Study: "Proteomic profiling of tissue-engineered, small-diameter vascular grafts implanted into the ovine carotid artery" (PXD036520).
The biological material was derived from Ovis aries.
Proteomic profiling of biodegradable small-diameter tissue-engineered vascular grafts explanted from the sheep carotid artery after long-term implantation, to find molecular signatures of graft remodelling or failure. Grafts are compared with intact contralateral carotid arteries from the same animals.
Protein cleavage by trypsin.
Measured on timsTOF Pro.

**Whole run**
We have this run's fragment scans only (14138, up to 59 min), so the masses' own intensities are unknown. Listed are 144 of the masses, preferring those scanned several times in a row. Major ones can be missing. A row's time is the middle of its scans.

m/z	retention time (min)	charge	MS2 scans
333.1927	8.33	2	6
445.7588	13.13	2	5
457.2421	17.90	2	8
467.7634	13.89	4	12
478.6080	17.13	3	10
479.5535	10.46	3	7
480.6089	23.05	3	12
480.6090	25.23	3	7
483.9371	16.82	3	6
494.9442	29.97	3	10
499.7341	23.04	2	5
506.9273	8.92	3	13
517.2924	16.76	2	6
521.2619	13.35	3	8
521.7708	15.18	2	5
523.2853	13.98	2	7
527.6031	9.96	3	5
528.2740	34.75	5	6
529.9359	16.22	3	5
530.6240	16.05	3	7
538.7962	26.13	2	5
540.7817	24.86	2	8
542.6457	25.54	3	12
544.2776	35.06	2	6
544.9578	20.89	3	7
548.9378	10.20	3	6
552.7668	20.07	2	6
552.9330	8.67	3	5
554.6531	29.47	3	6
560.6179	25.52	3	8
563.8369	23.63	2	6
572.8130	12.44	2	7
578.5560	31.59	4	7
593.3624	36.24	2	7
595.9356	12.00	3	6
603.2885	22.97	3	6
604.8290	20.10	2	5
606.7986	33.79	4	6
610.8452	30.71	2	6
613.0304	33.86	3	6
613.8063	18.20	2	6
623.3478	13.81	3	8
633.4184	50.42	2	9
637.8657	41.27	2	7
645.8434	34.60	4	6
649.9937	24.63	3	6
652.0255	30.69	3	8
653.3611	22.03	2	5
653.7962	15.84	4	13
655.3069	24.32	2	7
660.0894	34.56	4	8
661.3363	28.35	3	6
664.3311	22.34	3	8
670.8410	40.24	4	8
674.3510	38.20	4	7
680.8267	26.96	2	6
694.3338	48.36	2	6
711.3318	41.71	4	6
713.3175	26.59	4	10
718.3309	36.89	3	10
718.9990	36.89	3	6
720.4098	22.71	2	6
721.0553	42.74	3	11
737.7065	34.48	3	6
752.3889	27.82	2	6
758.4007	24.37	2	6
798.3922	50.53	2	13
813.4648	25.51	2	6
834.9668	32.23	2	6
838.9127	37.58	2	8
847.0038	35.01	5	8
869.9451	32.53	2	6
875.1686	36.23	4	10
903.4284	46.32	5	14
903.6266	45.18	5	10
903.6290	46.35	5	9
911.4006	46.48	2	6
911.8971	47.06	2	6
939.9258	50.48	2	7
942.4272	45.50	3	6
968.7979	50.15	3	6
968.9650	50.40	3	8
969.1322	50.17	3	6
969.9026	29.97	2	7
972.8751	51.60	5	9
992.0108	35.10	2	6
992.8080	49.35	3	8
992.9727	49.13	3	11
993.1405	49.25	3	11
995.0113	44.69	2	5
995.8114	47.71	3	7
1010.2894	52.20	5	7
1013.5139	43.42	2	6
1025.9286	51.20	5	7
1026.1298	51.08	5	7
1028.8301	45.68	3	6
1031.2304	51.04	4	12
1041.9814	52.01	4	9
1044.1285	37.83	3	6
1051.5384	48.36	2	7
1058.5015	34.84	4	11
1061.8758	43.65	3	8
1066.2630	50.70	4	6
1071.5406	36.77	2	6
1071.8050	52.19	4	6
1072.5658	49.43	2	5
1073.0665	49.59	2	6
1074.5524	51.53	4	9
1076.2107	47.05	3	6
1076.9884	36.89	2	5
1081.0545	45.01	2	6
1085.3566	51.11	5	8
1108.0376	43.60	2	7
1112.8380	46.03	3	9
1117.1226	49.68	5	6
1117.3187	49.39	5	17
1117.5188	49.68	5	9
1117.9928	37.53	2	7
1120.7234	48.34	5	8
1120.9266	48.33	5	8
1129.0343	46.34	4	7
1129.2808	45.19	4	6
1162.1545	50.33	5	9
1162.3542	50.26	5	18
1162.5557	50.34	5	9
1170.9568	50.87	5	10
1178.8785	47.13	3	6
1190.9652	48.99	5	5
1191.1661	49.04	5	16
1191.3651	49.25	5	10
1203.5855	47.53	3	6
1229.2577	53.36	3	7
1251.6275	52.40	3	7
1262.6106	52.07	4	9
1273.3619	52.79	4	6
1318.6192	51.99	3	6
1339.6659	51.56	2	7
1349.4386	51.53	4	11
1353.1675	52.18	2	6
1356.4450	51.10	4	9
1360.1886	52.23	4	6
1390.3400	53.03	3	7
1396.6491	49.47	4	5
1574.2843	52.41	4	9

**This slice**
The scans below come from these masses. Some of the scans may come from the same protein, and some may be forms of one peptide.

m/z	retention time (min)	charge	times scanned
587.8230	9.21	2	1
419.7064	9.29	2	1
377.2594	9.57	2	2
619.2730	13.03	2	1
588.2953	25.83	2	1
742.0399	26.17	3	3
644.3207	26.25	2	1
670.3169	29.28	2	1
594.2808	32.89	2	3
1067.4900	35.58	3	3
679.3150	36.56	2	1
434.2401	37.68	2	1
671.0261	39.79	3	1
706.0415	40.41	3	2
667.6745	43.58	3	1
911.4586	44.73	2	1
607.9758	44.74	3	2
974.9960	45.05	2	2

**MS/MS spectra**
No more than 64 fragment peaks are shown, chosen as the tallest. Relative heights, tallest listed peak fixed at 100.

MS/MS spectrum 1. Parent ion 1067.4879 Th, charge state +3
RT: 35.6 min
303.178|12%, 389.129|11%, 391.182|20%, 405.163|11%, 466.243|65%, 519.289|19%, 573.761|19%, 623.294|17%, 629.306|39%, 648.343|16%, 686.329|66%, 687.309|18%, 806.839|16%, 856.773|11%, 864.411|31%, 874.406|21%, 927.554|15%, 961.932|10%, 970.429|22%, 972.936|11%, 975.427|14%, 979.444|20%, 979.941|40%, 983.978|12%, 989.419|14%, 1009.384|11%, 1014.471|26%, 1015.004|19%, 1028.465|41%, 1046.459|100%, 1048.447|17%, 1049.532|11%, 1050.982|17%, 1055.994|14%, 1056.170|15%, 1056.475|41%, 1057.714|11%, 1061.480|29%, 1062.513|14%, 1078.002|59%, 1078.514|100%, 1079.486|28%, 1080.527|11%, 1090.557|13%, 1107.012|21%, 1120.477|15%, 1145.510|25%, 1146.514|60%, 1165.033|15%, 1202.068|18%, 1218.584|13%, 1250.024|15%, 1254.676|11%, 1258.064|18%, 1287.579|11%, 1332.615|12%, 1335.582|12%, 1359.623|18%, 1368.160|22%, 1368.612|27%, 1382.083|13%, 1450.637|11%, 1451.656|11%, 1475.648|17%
Peak assignments: y2 = 303.178, y3 = 466.243, y4 = 629.306, y5 = 686.329, y7 = 874.406, b17-NH3++ = 970.429, y8 = 989.419, b18++ = 1028.465, y9 = 1046.459, parent-H2O+++ = 1061.480, b19++ = 1078.002, b9 = 1090.557, y20++ = 1120.477, y10 = 1145.510, b23++ = 1258.064, y12 = 1359.623
Ranking:
1) AIKQVYEEEYGSSLEDDVVGDTSGYYQR [0.90]
From: Annexin (JEQ12_017167, A0A6P3TEE5)

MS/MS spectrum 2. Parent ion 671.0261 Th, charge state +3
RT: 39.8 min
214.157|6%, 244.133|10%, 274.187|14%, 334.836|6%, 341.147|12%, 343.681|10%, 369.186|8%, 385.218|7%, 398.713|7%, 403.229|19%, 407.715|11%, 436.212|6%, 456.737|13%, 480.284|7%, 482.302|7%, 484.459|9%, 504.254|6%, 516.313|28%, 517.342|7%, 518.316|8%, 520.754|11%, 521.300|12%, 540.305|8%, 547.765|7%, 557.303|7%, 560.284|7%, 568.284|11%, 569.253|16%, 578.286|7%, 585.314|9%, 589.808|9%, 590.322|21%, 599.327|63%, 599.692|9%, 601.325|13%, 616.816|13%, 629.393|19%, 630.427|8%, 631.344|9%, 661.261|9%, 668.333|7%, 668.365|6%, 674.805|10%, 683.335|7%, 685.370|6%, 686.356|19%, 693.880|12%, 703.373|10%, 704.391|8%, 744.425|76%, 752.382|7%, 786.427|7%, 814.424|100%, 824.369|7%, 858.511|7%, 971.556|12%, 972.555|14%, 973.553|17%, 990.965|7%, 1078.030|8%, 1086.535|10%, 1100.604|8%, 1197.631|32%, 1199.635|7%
Peak assignments: y2 = 274.187, internal PEN = 341.147, b5++ = 343.681, y3-H2O = 385.218, b6-H2O++ = 398.713, y3 = 403.229, b6++ = 407.715, y4 = 516.313, b8++ = 520.754, b4-NH3 = 568.284, internal PENLD = 569.253, b4 = 585.314, y10-H2O++ = 590.322, y10++ = 599.327, y5 = 629.393, b11-NH3++ = 683.335, b5 = 686.356, y6 = 744.425, a6 = 786.427, b6 = 814.424, y8 = 971.556, y8 13C = 972.555, y8 13C2 = 973.553, y9 = 1100.604, y10 = 1197.631
Ranking:
1) LREWTQPENLDLLEVR [0.99]
From: Serpin family B member 1 (SERPINB1, A0AC11EG99)

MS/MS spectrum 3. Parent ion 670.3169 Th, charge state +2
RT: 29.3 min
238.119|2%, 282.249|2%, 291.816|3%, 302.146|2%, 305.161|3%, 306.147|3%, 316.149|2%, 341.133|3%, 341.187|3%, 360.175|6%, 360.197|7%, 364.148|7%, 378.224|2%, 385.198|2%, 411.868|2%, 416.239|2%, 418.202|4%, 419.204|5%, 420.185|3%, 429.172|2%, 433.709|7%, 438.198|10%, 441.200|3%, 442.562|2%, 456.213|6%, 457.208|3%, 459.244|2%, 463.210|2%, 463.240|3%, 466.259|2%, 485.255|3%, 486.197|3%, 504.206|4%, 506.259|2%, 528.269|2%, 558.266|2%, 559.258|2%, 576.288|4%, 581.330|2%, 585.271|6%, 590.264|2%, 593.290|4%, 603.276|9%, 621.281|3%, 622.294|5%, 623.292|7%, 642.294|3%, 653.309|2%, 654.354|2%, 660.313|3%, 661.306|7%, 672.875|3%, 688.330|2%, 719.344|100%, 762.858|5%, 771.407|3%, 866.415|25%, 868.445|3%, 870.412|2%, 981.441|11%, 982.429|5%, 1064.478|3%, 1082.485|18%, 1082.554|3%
Peak assignments: internal FPG = 302.146, internal VTD = 316.149, y6++ = 360.175, internal TDF = 364.148, y3 = 418.202, y7++ = 433.709, b5-H2O = 456.213, a6 = 593.290, b6-H2O = 603.276, b6 = 621.281, y5 = 622.294, parent-H2O++ = 661.306, y6 = 719.344, y7 = 866.415, y8 = 981.441, y9-H2O = 1064.478, y9 = 1082.485
Ranking:
1) GTVTDFPGFNER [0.99]
From: Annexin (JEQ12_017167, A0A6P3TEE5)

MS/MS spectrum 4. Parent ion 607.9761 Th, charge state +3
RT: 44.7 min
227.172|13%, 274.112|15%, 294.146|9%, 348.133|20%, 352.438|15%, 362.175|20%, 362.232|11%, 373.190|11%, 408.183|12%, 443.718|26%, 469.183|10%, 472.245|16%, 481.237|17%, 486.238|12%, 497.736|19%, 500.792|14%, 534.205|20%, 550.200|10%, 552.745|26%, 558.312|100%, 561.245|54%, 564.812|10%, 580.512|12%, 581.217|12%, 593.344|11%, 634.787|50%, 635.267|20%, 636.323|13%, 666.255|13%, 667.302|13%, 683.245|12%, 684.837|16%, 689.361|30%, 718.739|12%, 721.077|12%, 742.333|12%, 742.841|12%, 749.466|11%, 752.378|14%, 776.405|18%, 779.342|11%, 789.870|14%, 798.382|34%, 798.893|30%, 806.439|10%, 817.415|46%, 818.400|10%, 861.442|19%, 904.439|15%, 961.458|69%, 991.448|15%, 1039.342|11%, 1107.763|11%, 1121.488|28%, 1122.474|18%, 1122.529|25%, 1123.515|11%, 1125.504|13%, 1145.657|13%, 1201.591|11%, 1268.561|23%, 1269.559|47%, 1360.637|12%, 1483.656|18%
Peak assignments: b2 = 227.172, y7-H2O++ = 443.718, y8++ = 481.237, y9-NH3++ = 552.745, y4 = 558.312, y9++ = 561.245, y10++ = 634.787, y5 = 689.361, y13-NH3++ = 789.870, y13++ = 798.382, y6 = 817.415, b7 = 861.442, y7 = 904.439, y8 = 961.458, y9 = 1121.488, y10 = 1268.561
Ranking:
1) LILDVFC[+57.0215]GSQMHFVR [0.99]
From: Glucose-6-phosphate dehydrogenase (G6PD, A0AC11C586)

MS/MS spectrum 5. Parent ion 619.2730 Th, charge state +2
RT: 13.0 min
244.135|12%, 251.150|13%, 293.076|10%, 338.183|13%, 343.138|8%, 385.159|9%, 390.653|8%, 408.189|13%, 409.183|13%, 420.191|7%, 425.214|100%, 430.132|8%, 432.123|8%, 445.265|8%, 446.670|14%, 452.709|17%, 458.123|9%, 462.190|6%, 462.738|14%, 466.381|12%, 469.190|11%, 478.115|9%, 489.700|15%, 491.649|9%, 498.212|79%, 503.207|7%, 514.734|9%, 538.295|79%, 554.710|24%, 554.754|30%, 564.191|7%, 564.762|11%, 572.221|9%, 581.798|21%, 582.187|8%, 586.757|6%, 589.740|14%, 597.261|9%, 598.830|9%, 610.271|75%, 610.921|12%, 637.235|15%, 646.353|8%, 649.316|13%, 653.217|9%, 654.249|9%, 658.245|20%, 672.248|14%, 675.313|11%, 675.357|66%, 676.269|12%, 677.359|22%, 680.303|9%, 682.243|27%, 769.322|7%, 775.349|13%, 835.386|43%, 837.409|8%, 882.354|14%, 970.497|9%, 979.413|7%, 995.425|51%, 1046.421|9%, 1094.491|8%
Peak assignments: internal HL = 251.150, y2 = 338.183, y3-NH3 = 408.189, y3 = 425.214, y7-NH3++ = 489.700, y7++ = 498.212, y4 = 538.295, y8++ = 554.754, parent-H2O++ = 610.271, y5 = 675.357, b5-H2O = 682.243, y6 = 835.386, b7-H2O = 882.354, y7 = 995.425
Ranking:
1) ELC[+57.0215]C[+57.0215]HLSYR [0.99]
From: Pantetheinase (JEQ12_018854, A0A836D0X1)

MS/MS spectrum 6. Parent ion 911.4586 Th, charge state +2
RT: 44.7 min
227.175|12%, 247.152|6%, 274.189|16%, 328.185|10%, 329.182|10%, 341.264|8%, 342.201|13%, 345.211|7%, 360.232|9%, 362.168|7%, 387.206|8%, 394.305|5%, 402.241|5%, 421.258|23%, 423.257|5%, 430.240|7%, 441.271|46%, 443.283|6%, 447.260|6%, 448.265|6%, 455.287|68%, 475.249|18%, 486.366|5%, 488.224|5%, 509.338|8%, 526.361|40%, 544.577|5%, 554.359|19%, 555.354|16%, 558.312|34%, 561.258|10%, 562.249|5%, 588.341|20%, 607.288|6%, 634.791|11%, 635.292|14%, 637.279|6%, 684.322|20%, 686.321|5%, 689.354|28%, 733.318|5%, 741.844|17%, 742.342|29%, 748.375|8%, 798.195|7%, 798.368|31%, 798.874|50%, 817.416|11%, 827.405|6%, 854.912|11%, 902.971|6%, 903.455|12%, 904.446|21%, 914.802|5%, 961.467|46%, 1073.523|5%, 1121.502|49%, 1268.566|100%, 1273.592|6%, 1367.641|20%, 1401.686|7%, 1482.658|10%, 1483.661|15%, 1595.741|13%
The same neutral mass as scan 4, at another charge and at about the same time. Shared peaks include that scan's y6, y7, y8, y9, y9++, y10, y10++ and y13++.
Peak assignments: b2 = 227.175, y2 = 274.189, internal LDV = 328.185, internal ILD = 342.201, y3 = 421.258, internal ILDV = 441.271, b4 = 455.287, a5 = 526.361, b5 = 554.359, y4 = 558.312, y9++ = 561.258, y10++ = 634.791, y10++ 13C = 635.292, y11++ = 684.322, y5 = 689.354, y12-NH3++ = 733.318, y12++ = 741.844, y12++ 13C = 742.342, y13++ = 798.368, y13++ 13C = 798.874, y6 = 817.416, y14++ = 854.912, y7 = 904.446, y8 = 961.467, y9 = 1121.502, y10 = 1268.566, y11 = 1367.641, b12 = 1401.686, y12 = 1482.658, y12 13C = 1483.661, y13 = 1595.741
Ranking:
1) LILDVFC[+57.0215]GSQMHFVR [0.99]
From: Glucose-6-phosphate dehydrogenase (G6PD, A0AC11C586)

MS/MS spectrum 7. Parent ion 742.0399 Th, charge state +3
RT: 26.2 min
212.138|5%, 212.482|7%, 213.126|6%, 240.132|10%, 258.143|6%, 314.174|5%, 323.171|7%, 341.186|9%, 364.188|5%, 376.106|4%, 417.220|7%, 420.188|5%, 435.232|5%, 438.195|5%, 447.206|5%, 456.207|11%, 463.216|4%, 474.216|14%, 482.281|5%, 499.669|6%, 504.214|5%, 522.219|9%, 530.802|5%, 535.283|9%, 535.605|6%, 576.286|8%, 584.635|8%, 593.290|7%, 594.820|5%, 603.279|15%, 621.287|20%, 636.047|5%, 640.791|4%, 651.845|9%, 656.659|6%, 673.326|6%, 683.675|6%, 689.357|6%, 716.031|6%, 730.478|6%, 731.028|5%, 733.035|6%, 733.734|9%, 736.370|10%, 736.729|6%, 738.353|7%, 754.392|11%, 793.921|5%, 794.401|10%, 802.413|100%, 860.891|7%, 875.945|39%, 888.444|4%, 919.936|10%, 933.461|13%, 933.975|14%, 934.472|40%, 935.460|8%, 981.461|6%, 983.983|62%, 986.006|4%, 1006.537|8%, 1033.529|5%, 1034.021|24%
Against scan 3, this peptide measures about 884.48 Da heavier. Recurring here: scan 3's b6. Shifted by that mass, divided by the ion's charge: that scan's y6++ to 802.413 (y14++ here), y7++ to 875.945 (y15++ here).
Peak assignments: b3-H2O = 240.132, b3 = 258.143, b4-H2O = 341.186, b5-H2O = 456.207, internal VTDF = 463.216, b5 = 474.216, a6 = 593.290, y10++ = 594.820, b6-H2O = 603.279, b6 = 621.287, y11++ = 651.845, parent-NH3+++ = 736.370, y14++ = 802.413, y15++ = 875.945, y16++ = 933.461, y17++ = 983.983, y18++ = 1033.529
Ranking:
1) GTVTDFPGFNERADAETLRK [0.90]
From: Annexin (JEQ12_017167, A0A6P3TEE5)

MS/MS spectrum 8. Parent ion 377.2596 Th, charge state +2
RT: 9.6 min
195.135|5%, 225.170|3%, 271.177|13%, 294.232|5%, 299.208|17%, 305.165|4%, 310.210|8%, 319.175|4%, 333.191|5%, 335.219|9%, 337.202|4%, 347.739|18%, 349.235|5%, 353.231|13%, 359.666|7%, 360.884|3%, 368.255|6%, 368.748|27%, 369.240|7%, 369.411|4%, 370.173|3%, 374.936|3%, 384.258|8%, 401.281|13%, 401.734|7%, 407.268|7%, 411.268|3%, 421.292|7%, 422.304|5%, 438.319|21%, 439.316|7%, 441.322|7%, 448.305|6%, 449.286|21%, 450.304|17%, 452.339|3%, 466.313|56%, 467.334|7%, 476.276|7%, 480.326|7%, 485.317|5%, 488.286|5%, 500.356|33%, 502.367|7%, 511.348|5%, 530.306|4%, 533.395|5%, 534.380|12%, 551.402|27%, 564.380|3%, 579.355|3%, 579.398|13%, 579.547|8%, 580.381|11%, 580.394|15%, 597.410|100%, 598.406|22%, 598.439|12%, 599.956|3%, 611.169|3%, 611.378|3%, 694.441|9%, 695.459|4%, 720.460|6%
Peak assignments: no assignments
Ranking: no peptide assigned

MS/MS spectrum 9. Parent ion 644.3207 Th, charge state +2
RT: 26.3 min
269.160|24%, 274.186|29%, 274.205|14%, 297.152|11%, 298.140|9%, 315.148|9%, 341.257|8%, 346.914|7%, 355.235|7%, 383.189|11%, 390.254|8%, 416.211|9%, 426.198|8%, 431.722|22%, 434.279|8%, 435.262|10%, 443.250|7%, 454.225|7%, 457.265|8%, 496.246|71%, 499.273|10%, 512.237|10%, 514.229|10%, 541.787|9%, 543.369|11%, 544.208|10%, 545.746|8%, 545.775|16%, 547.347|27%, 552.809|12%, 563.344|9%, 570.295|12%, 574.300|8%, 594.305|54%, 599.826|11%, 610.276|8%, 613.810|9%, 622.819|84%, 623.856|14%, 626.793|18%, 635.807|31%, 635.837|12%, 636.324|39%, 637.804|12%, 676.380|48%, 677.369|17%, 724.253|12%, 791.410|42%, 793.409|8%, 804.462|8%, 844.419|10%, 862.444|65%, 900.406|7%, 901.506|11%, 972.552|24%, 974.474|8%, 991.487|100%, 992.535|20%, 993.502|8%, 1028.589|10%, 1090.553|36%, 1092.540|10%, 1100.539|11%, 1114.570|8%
Peak assignments: a3 = 269.160, b3 = 297.152, b4 = 426.198, y7++ = 431.722, y8++ = 496.246, internal PVEAD = 512.237, y9++ = 545.775, y10++ = 594.305, parent-NH3++ = 635.807, y5 = 676.380, y6 = 791.410, y7 = 862.444, y8-NH3 = 974.474, y8 = 991.487, y9 = 1090.553
Ranking:
1) [+43.0058]-GPVEADELMKR [0.85]
2) other [0.15]
From: Glucose-6-phosphate dehydrogenase (G6PD, A0AC11C586)

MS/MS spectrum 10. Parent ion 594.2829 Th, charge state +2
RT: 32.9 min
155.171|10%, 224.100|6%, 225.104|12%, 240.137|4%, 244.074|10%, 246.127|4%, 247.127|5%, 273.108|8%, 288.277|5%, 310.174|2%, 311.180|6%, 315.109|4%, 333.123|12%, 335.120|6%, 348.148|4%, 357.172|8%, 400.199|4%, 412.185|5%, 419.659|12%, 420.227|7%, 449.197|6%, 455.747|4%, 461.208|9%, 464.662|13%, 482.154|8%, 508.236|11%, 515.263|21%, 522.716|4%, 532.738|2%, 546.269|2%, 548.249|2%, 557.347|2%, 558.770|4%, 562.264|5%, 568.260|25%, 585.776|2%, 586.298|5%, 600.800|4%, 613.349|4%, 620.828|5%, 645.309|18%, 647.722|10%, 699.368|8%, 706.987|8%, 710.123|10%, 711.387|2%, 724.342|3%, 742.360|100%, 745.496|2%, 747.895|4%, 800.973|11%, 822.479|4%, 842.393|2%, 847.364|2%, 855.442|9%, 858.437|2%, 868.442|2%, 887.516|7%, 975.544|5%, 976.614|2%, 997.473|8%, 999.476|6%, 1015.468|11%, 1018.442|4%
Peak assignments: y2 = 310.174, b3-H2O = 315.109, b3 = 333.123, y8++ = 508.236, y9++ = 558.770, parent-NH3++ = 585.776, y5 = 645.309, y6 = 742.360, y7 = 855.442, y8 = 1015.468
Ranking:
1) ATC[+57.0215]LPMFGYK [0.99]
From: Integrin subunit beta 3 (ITGB3, A0AC11CFQ1)

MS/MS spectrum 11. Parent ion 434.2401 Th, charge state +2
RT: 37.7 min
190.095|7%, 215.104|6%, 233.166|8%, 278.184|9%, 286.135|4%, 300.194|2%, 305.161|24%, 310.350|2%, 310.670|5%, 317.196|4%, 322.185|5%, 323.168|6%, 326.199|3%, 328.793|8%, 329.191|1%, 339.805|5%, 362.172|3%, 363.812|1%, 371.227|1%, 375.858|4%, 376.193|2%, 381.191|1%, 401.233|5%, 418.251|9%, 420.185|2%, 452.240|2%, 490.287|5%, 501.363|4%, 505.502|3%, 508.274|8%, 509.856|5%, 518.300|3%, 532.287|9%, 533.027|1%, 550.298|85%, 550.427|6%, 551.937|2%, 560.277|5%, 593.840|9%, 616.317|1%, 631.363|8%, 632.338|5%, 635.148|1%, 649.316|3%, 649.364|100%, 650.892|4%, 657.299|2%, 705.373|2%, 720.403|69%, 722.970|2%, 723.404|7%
Peak assignments: internal VD = 215.104, y2-NH3 = 305.161, y2 = 322.185, y3-NH3 = 418.251, y4-H2O = 532.287, y4 = 550.298, y5-H2O = 631.363, y5-NH3 = 632.338, y5 = 649.364, y6 = 720.403
Ranking:
1) FAVDLFR [0.98]
From: Serpin family B member 1 (SERPINB1, A0AC11EG99)

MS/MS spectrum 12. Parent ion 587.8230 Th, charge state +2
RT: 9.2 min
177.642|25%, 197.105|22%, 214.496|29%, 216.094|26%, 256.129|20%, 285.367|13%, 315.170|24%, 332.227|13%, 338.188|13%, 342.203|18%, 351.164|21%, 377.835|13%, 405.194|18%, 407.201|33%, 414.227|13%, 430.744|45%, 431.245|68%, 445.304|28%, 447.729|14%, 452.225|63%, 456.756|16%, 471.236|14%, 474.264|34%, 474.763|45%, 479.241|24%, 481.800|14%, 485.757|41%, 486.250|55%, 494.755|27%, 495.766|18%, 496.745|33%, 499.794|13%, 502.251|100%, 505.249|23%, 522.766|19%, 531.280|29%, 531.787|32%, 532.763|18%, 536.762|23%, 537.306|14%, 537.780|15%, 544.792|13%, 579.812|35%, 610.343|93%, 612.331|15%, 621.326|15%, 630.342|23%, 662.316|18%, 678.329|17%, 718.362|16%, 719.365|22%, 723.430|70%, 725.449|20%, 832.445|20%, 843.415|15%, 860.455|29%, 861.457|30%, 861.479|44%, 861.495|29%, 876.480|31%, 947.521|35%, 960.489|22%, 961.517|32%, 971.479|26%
Peak assignments: b3 = 315.170, y7++ = 430.744, b4 = 452.225, y8++ = 474.264, y9-NH3++ = 522.766, y9++ = 531.280, y5 = 610.343, b6-NH3 = 662.316, y6 = 723.430, y8 = 947.521
Ranking:
1) LNSHINALHR [0.98]
From: Glucose-6-phosphate dehydrogenase (G6PD, A0AC11C586)

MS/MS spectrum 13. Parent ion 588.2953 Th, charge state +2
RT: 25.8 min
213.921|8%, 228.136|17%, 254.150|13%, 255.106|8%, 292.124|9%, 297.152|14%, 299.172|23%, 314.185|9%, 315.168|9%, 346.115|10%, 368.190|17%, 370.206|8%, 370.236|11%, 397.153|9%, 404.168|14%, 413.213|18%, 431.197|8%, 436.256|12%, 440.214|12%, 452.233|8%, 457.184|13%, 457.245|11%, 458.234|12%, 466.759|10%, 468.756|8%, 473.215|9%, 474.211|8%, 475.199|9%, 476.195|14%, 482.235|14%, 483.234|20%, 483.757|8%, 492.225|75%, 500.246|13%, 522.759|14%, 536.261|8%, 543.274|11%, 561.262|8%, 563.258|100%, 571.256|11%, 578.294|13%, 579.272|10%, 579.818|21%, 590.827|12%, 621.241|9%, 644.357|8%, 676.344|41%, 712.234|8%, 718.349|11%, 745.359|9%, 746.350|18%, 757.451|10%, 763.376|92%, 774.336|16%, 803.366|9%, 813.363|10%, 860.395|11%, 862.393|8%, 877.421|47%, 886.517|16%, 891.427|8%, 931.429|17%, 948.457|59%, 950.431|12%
Peak assignments: b2 = 228.136, b3 = 299.172, b4 = 413.213, y4-NH3 = 500.246, y6-H2O = 745.359, y6-NH3 = 746.350, y6 = 763.376, b7 = 774.336, y7-NH3 = 860.395, y7 = 877.421, y8-NH3 = 931.429, y8 = 948.457
Ranking:
1) QVANM[+15.9949]VDNLR [0.90]
From: E3 ubiquitin-protein ligase TRIM21 (JEQ12_006298, A0A836A1R3)

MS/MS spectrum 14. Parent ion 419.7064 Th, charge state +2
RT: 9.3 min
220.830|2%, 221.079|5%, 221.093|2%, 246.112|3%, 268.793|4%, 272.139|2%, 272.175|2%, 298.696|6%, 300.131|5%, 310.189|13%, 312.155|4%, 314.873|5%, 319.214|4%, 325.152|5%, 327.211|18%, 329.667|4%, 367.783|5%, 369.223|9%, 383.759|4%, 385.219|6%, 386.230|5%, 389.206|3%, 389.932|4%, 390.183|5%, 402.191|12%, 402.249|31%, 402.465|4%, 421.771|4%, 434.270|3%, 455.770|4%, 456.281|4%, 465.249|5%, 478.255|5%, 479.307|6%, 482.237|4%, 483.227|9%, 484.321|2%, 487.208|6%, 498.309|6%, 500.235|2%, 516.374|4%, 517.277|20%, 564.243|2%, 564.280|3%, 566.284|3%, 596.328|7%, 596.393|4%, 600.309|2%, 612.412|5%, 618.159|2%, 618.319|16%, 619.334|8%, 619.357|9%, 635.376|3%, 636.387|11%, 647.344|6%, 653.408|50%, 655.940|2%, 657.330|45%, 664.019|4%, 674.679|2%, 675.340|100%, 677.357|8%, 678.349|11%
Peak assignments: b2 = 221.093, y2-NH3 = 272.139, y6-NH3++ = 329.667, y3-NH3 = 385.219, y3 = 402.249, y4 = 517.277, y5-H2O = 600.309, y5 = 618.319, y6-H2O = 657.330, y6 = 675.340
Ranking:
1) YGTDLNR [0.95]
From: Sodium/potassium-transporting ATPase subunit alpha-1 (ATP1A1, P04074)

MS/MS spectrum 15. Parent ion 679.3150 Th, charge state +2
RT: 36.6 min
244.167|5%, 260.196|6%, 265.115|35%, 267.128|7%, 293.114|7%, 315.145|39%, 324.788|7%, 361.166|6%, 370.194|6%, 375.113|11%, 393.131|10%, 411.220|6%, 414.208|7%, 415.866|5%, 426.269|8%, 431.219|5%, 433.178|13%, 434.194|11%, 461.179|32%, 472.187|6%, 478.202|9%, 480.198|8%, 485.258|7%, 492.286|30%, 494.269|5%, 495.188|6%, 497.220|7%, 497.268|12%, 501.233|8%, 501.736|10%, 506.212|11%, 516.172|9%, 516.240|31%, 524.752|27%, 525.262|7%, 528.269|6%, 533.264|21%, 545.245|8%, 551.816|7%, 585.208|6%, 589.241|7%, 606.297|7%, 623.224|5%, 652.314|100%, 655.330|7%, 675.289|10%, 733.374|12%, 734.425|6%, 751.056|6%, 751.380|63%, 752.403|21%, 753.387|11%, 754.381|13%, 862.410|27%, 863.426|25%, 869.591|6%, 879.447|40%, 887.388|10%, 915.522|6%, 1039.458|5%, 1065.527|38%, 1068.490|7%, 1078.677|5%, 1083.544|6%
Peak assignments: y2 = 260.196, a2 = 265.115, b2 = 293.114, internal WQ = 315.145, y7-H2O++ = 431.219, b3-H2O = 461.179, y4 = 492.286, internal C[+57.0215]TML = 506.212, y8-NH3++ = 524.752, y8++ = 533.264, b4-H2O = 589.241, y5 = 652.314, y6-H2O = 733.374, y6 = 751.380, y7-NH3 = 862.410, y7 = 879.447, y8 = 1065.527
Ranking:
1) EYWQVC[+57.0215]TMLK [0.99]
From: Pantetheinase (JEQ12_018854, A0A836D0X1)

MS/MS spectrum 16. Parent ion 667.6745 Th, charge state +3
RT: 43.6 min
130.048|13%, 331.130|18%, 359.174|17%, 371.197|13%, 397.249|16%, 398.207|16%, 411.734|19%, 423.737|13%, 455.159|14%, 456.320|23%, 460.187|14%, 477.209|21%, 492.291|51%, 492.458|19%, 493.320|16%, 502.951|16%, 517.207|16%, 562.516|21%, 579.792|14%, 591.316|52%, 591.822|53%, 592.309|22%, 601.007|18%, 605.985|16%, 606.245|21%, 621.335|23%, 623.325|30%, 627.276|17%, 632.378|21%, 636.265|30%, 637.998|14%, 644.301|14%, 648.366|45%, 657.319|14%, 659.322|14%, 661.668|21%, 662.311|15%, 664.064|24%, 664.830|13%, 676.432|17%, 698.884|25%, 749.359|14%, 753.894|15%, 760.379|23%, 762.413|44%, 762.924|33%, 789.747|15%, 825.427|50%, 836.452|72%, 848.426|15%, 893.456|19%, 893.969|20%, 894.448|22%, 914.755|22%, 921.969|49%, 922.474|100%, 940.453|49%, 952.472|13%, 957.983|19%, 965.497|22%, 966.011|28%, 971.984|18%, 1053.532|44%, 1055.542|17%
Peak assignments: b4 = 331.130, internal TIKL = 456.320, b5-H2O = 460.187, y4 = 492.291, b11-H2O++ = 579.792, y10++ = 591.316, y10++ 13C = 591.822, b6 = 606.245, y5 = 621.335, parent-H2O+++ = 661.668, y13-NH3++ = 753.894, y13++ = 762.413, y7 = 825.427, y15++ = 893.456, y16++ = 921.969, y16++ 13C = 922.474, y8 = 940.453, y17++ = 965.497, y9 = 1053.532
Ranking:
1) ASGDFQTIKLN[+0.9840]GFEVFAR [0.99]
From: Integrin alpha-V (JEQ12_009443, A0A836ALY2)

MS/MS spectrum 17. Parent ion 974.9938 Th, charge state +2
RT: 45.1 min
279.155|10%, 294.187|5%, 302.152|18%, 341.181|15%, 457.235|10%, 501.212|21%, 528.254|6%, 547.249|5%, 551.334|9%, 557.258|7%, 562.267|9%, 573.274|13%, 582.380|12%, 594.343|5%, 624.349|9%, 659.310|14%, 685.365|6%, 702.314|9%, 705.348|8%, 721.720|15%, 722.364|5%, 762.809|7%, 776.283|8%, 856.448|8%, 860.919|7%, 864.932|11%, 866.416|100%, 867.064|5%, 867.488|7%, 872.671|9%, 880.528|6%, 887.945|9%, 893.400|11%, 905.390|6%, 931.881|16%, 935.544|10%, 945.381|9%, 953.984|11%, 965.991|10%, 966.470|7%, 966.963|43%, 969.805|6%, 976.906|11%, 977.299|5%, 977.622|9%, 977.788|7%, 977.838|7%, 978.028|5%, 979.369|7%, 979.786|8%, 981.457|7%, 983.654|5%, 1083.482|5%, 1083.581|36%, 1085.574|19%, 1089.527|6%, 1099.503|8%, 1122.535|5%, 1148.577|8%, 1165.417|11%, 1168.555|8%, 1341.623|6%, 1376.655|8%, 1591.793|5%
Peak assignments: internal FPG = 302.152, b3 = 341.181, y6-NH3 = 702.314, y7 = 866.416, b8 = 867.488, b16++ = 887.945, parent-H2O++ = 965.991, parent-NH3++ = 966.470, y8 = 981.457, b10 = 1083.581, y14-NH3 = 1591.793
Ranking:
1) [+42.0106]-AQVLRGTVTDFPGFNER [0.90]
From: Annexin (JEQ12_017167, A0A6P3TEE5)

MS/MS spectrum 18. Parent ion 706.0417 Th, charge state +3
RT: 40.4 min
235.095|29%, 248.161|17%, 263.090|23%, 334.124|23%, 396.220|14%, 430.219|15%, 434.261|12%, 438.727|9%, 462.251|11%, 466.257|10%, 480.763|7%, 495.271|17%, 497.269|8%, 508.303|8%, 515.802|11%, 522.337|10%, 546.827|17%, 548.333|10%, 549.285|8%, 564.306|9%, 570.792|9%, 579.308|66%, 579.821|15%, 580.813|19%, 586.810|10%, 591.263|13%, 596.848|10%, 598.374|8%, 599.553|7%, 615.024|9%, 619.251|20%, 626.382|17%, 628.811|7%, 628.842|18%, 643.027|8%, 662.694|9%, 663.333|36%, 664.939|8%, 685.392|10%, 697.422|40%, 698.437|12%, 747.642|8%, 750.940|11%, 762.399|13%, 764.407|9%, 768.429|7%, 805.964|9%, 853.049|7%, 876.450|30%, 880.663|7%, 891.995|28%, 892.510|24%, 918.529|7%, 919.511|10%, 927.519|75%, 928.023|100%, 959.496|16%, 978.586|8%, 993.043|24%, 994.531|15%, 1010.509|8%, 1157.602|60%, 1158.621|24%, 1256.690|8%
Peak assignments: a2 = 235.095, y2 = 248.161, b2 = 263.090, b3 = 334.124, y8-NH3++ = 430.219, y4 = 434.261, y8++ = 438.727, y9++ = 495.271, y5 = 549.285, b11++ = 564.306, y11-NH3++ = 570.792, y11++ = 579.308, a6 = 591.263, b6 = 619.251, y12++ = 628.842, y6 = 663.333, y7 = 762.399, y15++ = 805.964, y8 = 876.450, y17++ = 891.995, y18-H2O++ = 918.529, y18++ = 927.519, y18++ 13C = 928.023, b9 = 959.496, y19++ = 993.043, y11 = 1157.602, y12 = 1256.690
Ranking:
1) MMAN[+0.9840]GILKVPAINVNDSVTK [0.95]
From: Adenosylhomocysteinase (JEQ12_004573, A0A6P3EBV9)

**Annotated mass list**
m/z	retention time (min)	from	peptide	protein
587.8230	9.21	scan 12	LNSHINALHR	G6PD
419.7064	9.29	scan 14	YGTDLNR	ATP1A1
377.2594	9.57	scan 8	unassigned	-
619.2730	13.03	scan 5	ELC[+57.0215]C[+57.0215]HLSYR	Pantetheinase (A0A836D0X1)
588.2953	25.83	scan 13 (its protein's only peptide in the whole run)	QVANM[+15.9949]VDNLR	E3 ubiquitin-protein ligase TRIM21 (A0A836A1R3) (rests on one peptide)
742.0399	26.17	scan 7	GTVTDFPGFNERADAETLRK	Annexin (A0A6P3TEE5)
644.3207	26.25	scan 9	[+43.0058]-GPVEADELMKR	G6PD
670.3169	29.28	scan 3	GTVTDFPGFNER	Annexin (A0A6P3TEE5)
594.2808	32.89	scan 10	ATC[+57.0215]LPMFGYK	ITGB3
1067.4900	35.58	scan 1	AIKQVYEEEYGSSLEDDVVGDTSGYYQR	Annexin (A0A6P3TEE5)
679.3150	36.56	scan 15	EYWQVC[+57.0215]TMLK	Pantetheinase (A0A836D0X1)
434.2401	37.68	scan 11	FAVDLFR	SERPINB1
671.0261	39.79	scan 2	LREWTQPENLDLLEVR	SERPINB1
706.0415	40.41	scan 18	MMAN[+0.9840]GILKVPAINVNDSVTK	Adenosylhomocysteinase (A0A6P3EBV9)
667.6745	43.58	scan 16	ASGDFQTIKLN[+0.9840]GFEVFAR	Integrin alpha-V (A0A836ALY2)
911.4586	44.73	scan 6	LILDVFC[+57.0215]GSQMHFVR	G6PD
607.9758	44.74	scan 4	LILDVFC[+57.0215]GSQMHFVR	G6PD
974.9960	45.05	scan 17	[+42.0106]-AQVLRGTVTDFPGFNER	Annexin (A0A6P3TEE5)

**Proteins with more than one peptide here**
- Scans 1, 3, 7 and 17: 4 peptides of Annexin (JEQ12_017167, A0A6P3TEE5). These scans cover residues 2-26 and 124-151 of its 321 residues.
- Scans 2 and 11: 2 peptides of Serpin family B member 1 (SERPINB1, A0AC11EG99). These scans cover residues 44-50 and 287-302 of its 410 residues.
- Scans 4, 6, 9 and 12: 3 peptides of Glucose-6-phosphate dehydrogenase (G6PD, A0AC11C586). These scans cover residues 220-229, 539-553 and 587-597 of its 614 residues.
- Scans 5 and 15: 2 peptides of Pantetheinase (JEQ12_018854, A0A836D0X1). These scans cover residues 803-811 and 836-845 of its 1524 residues.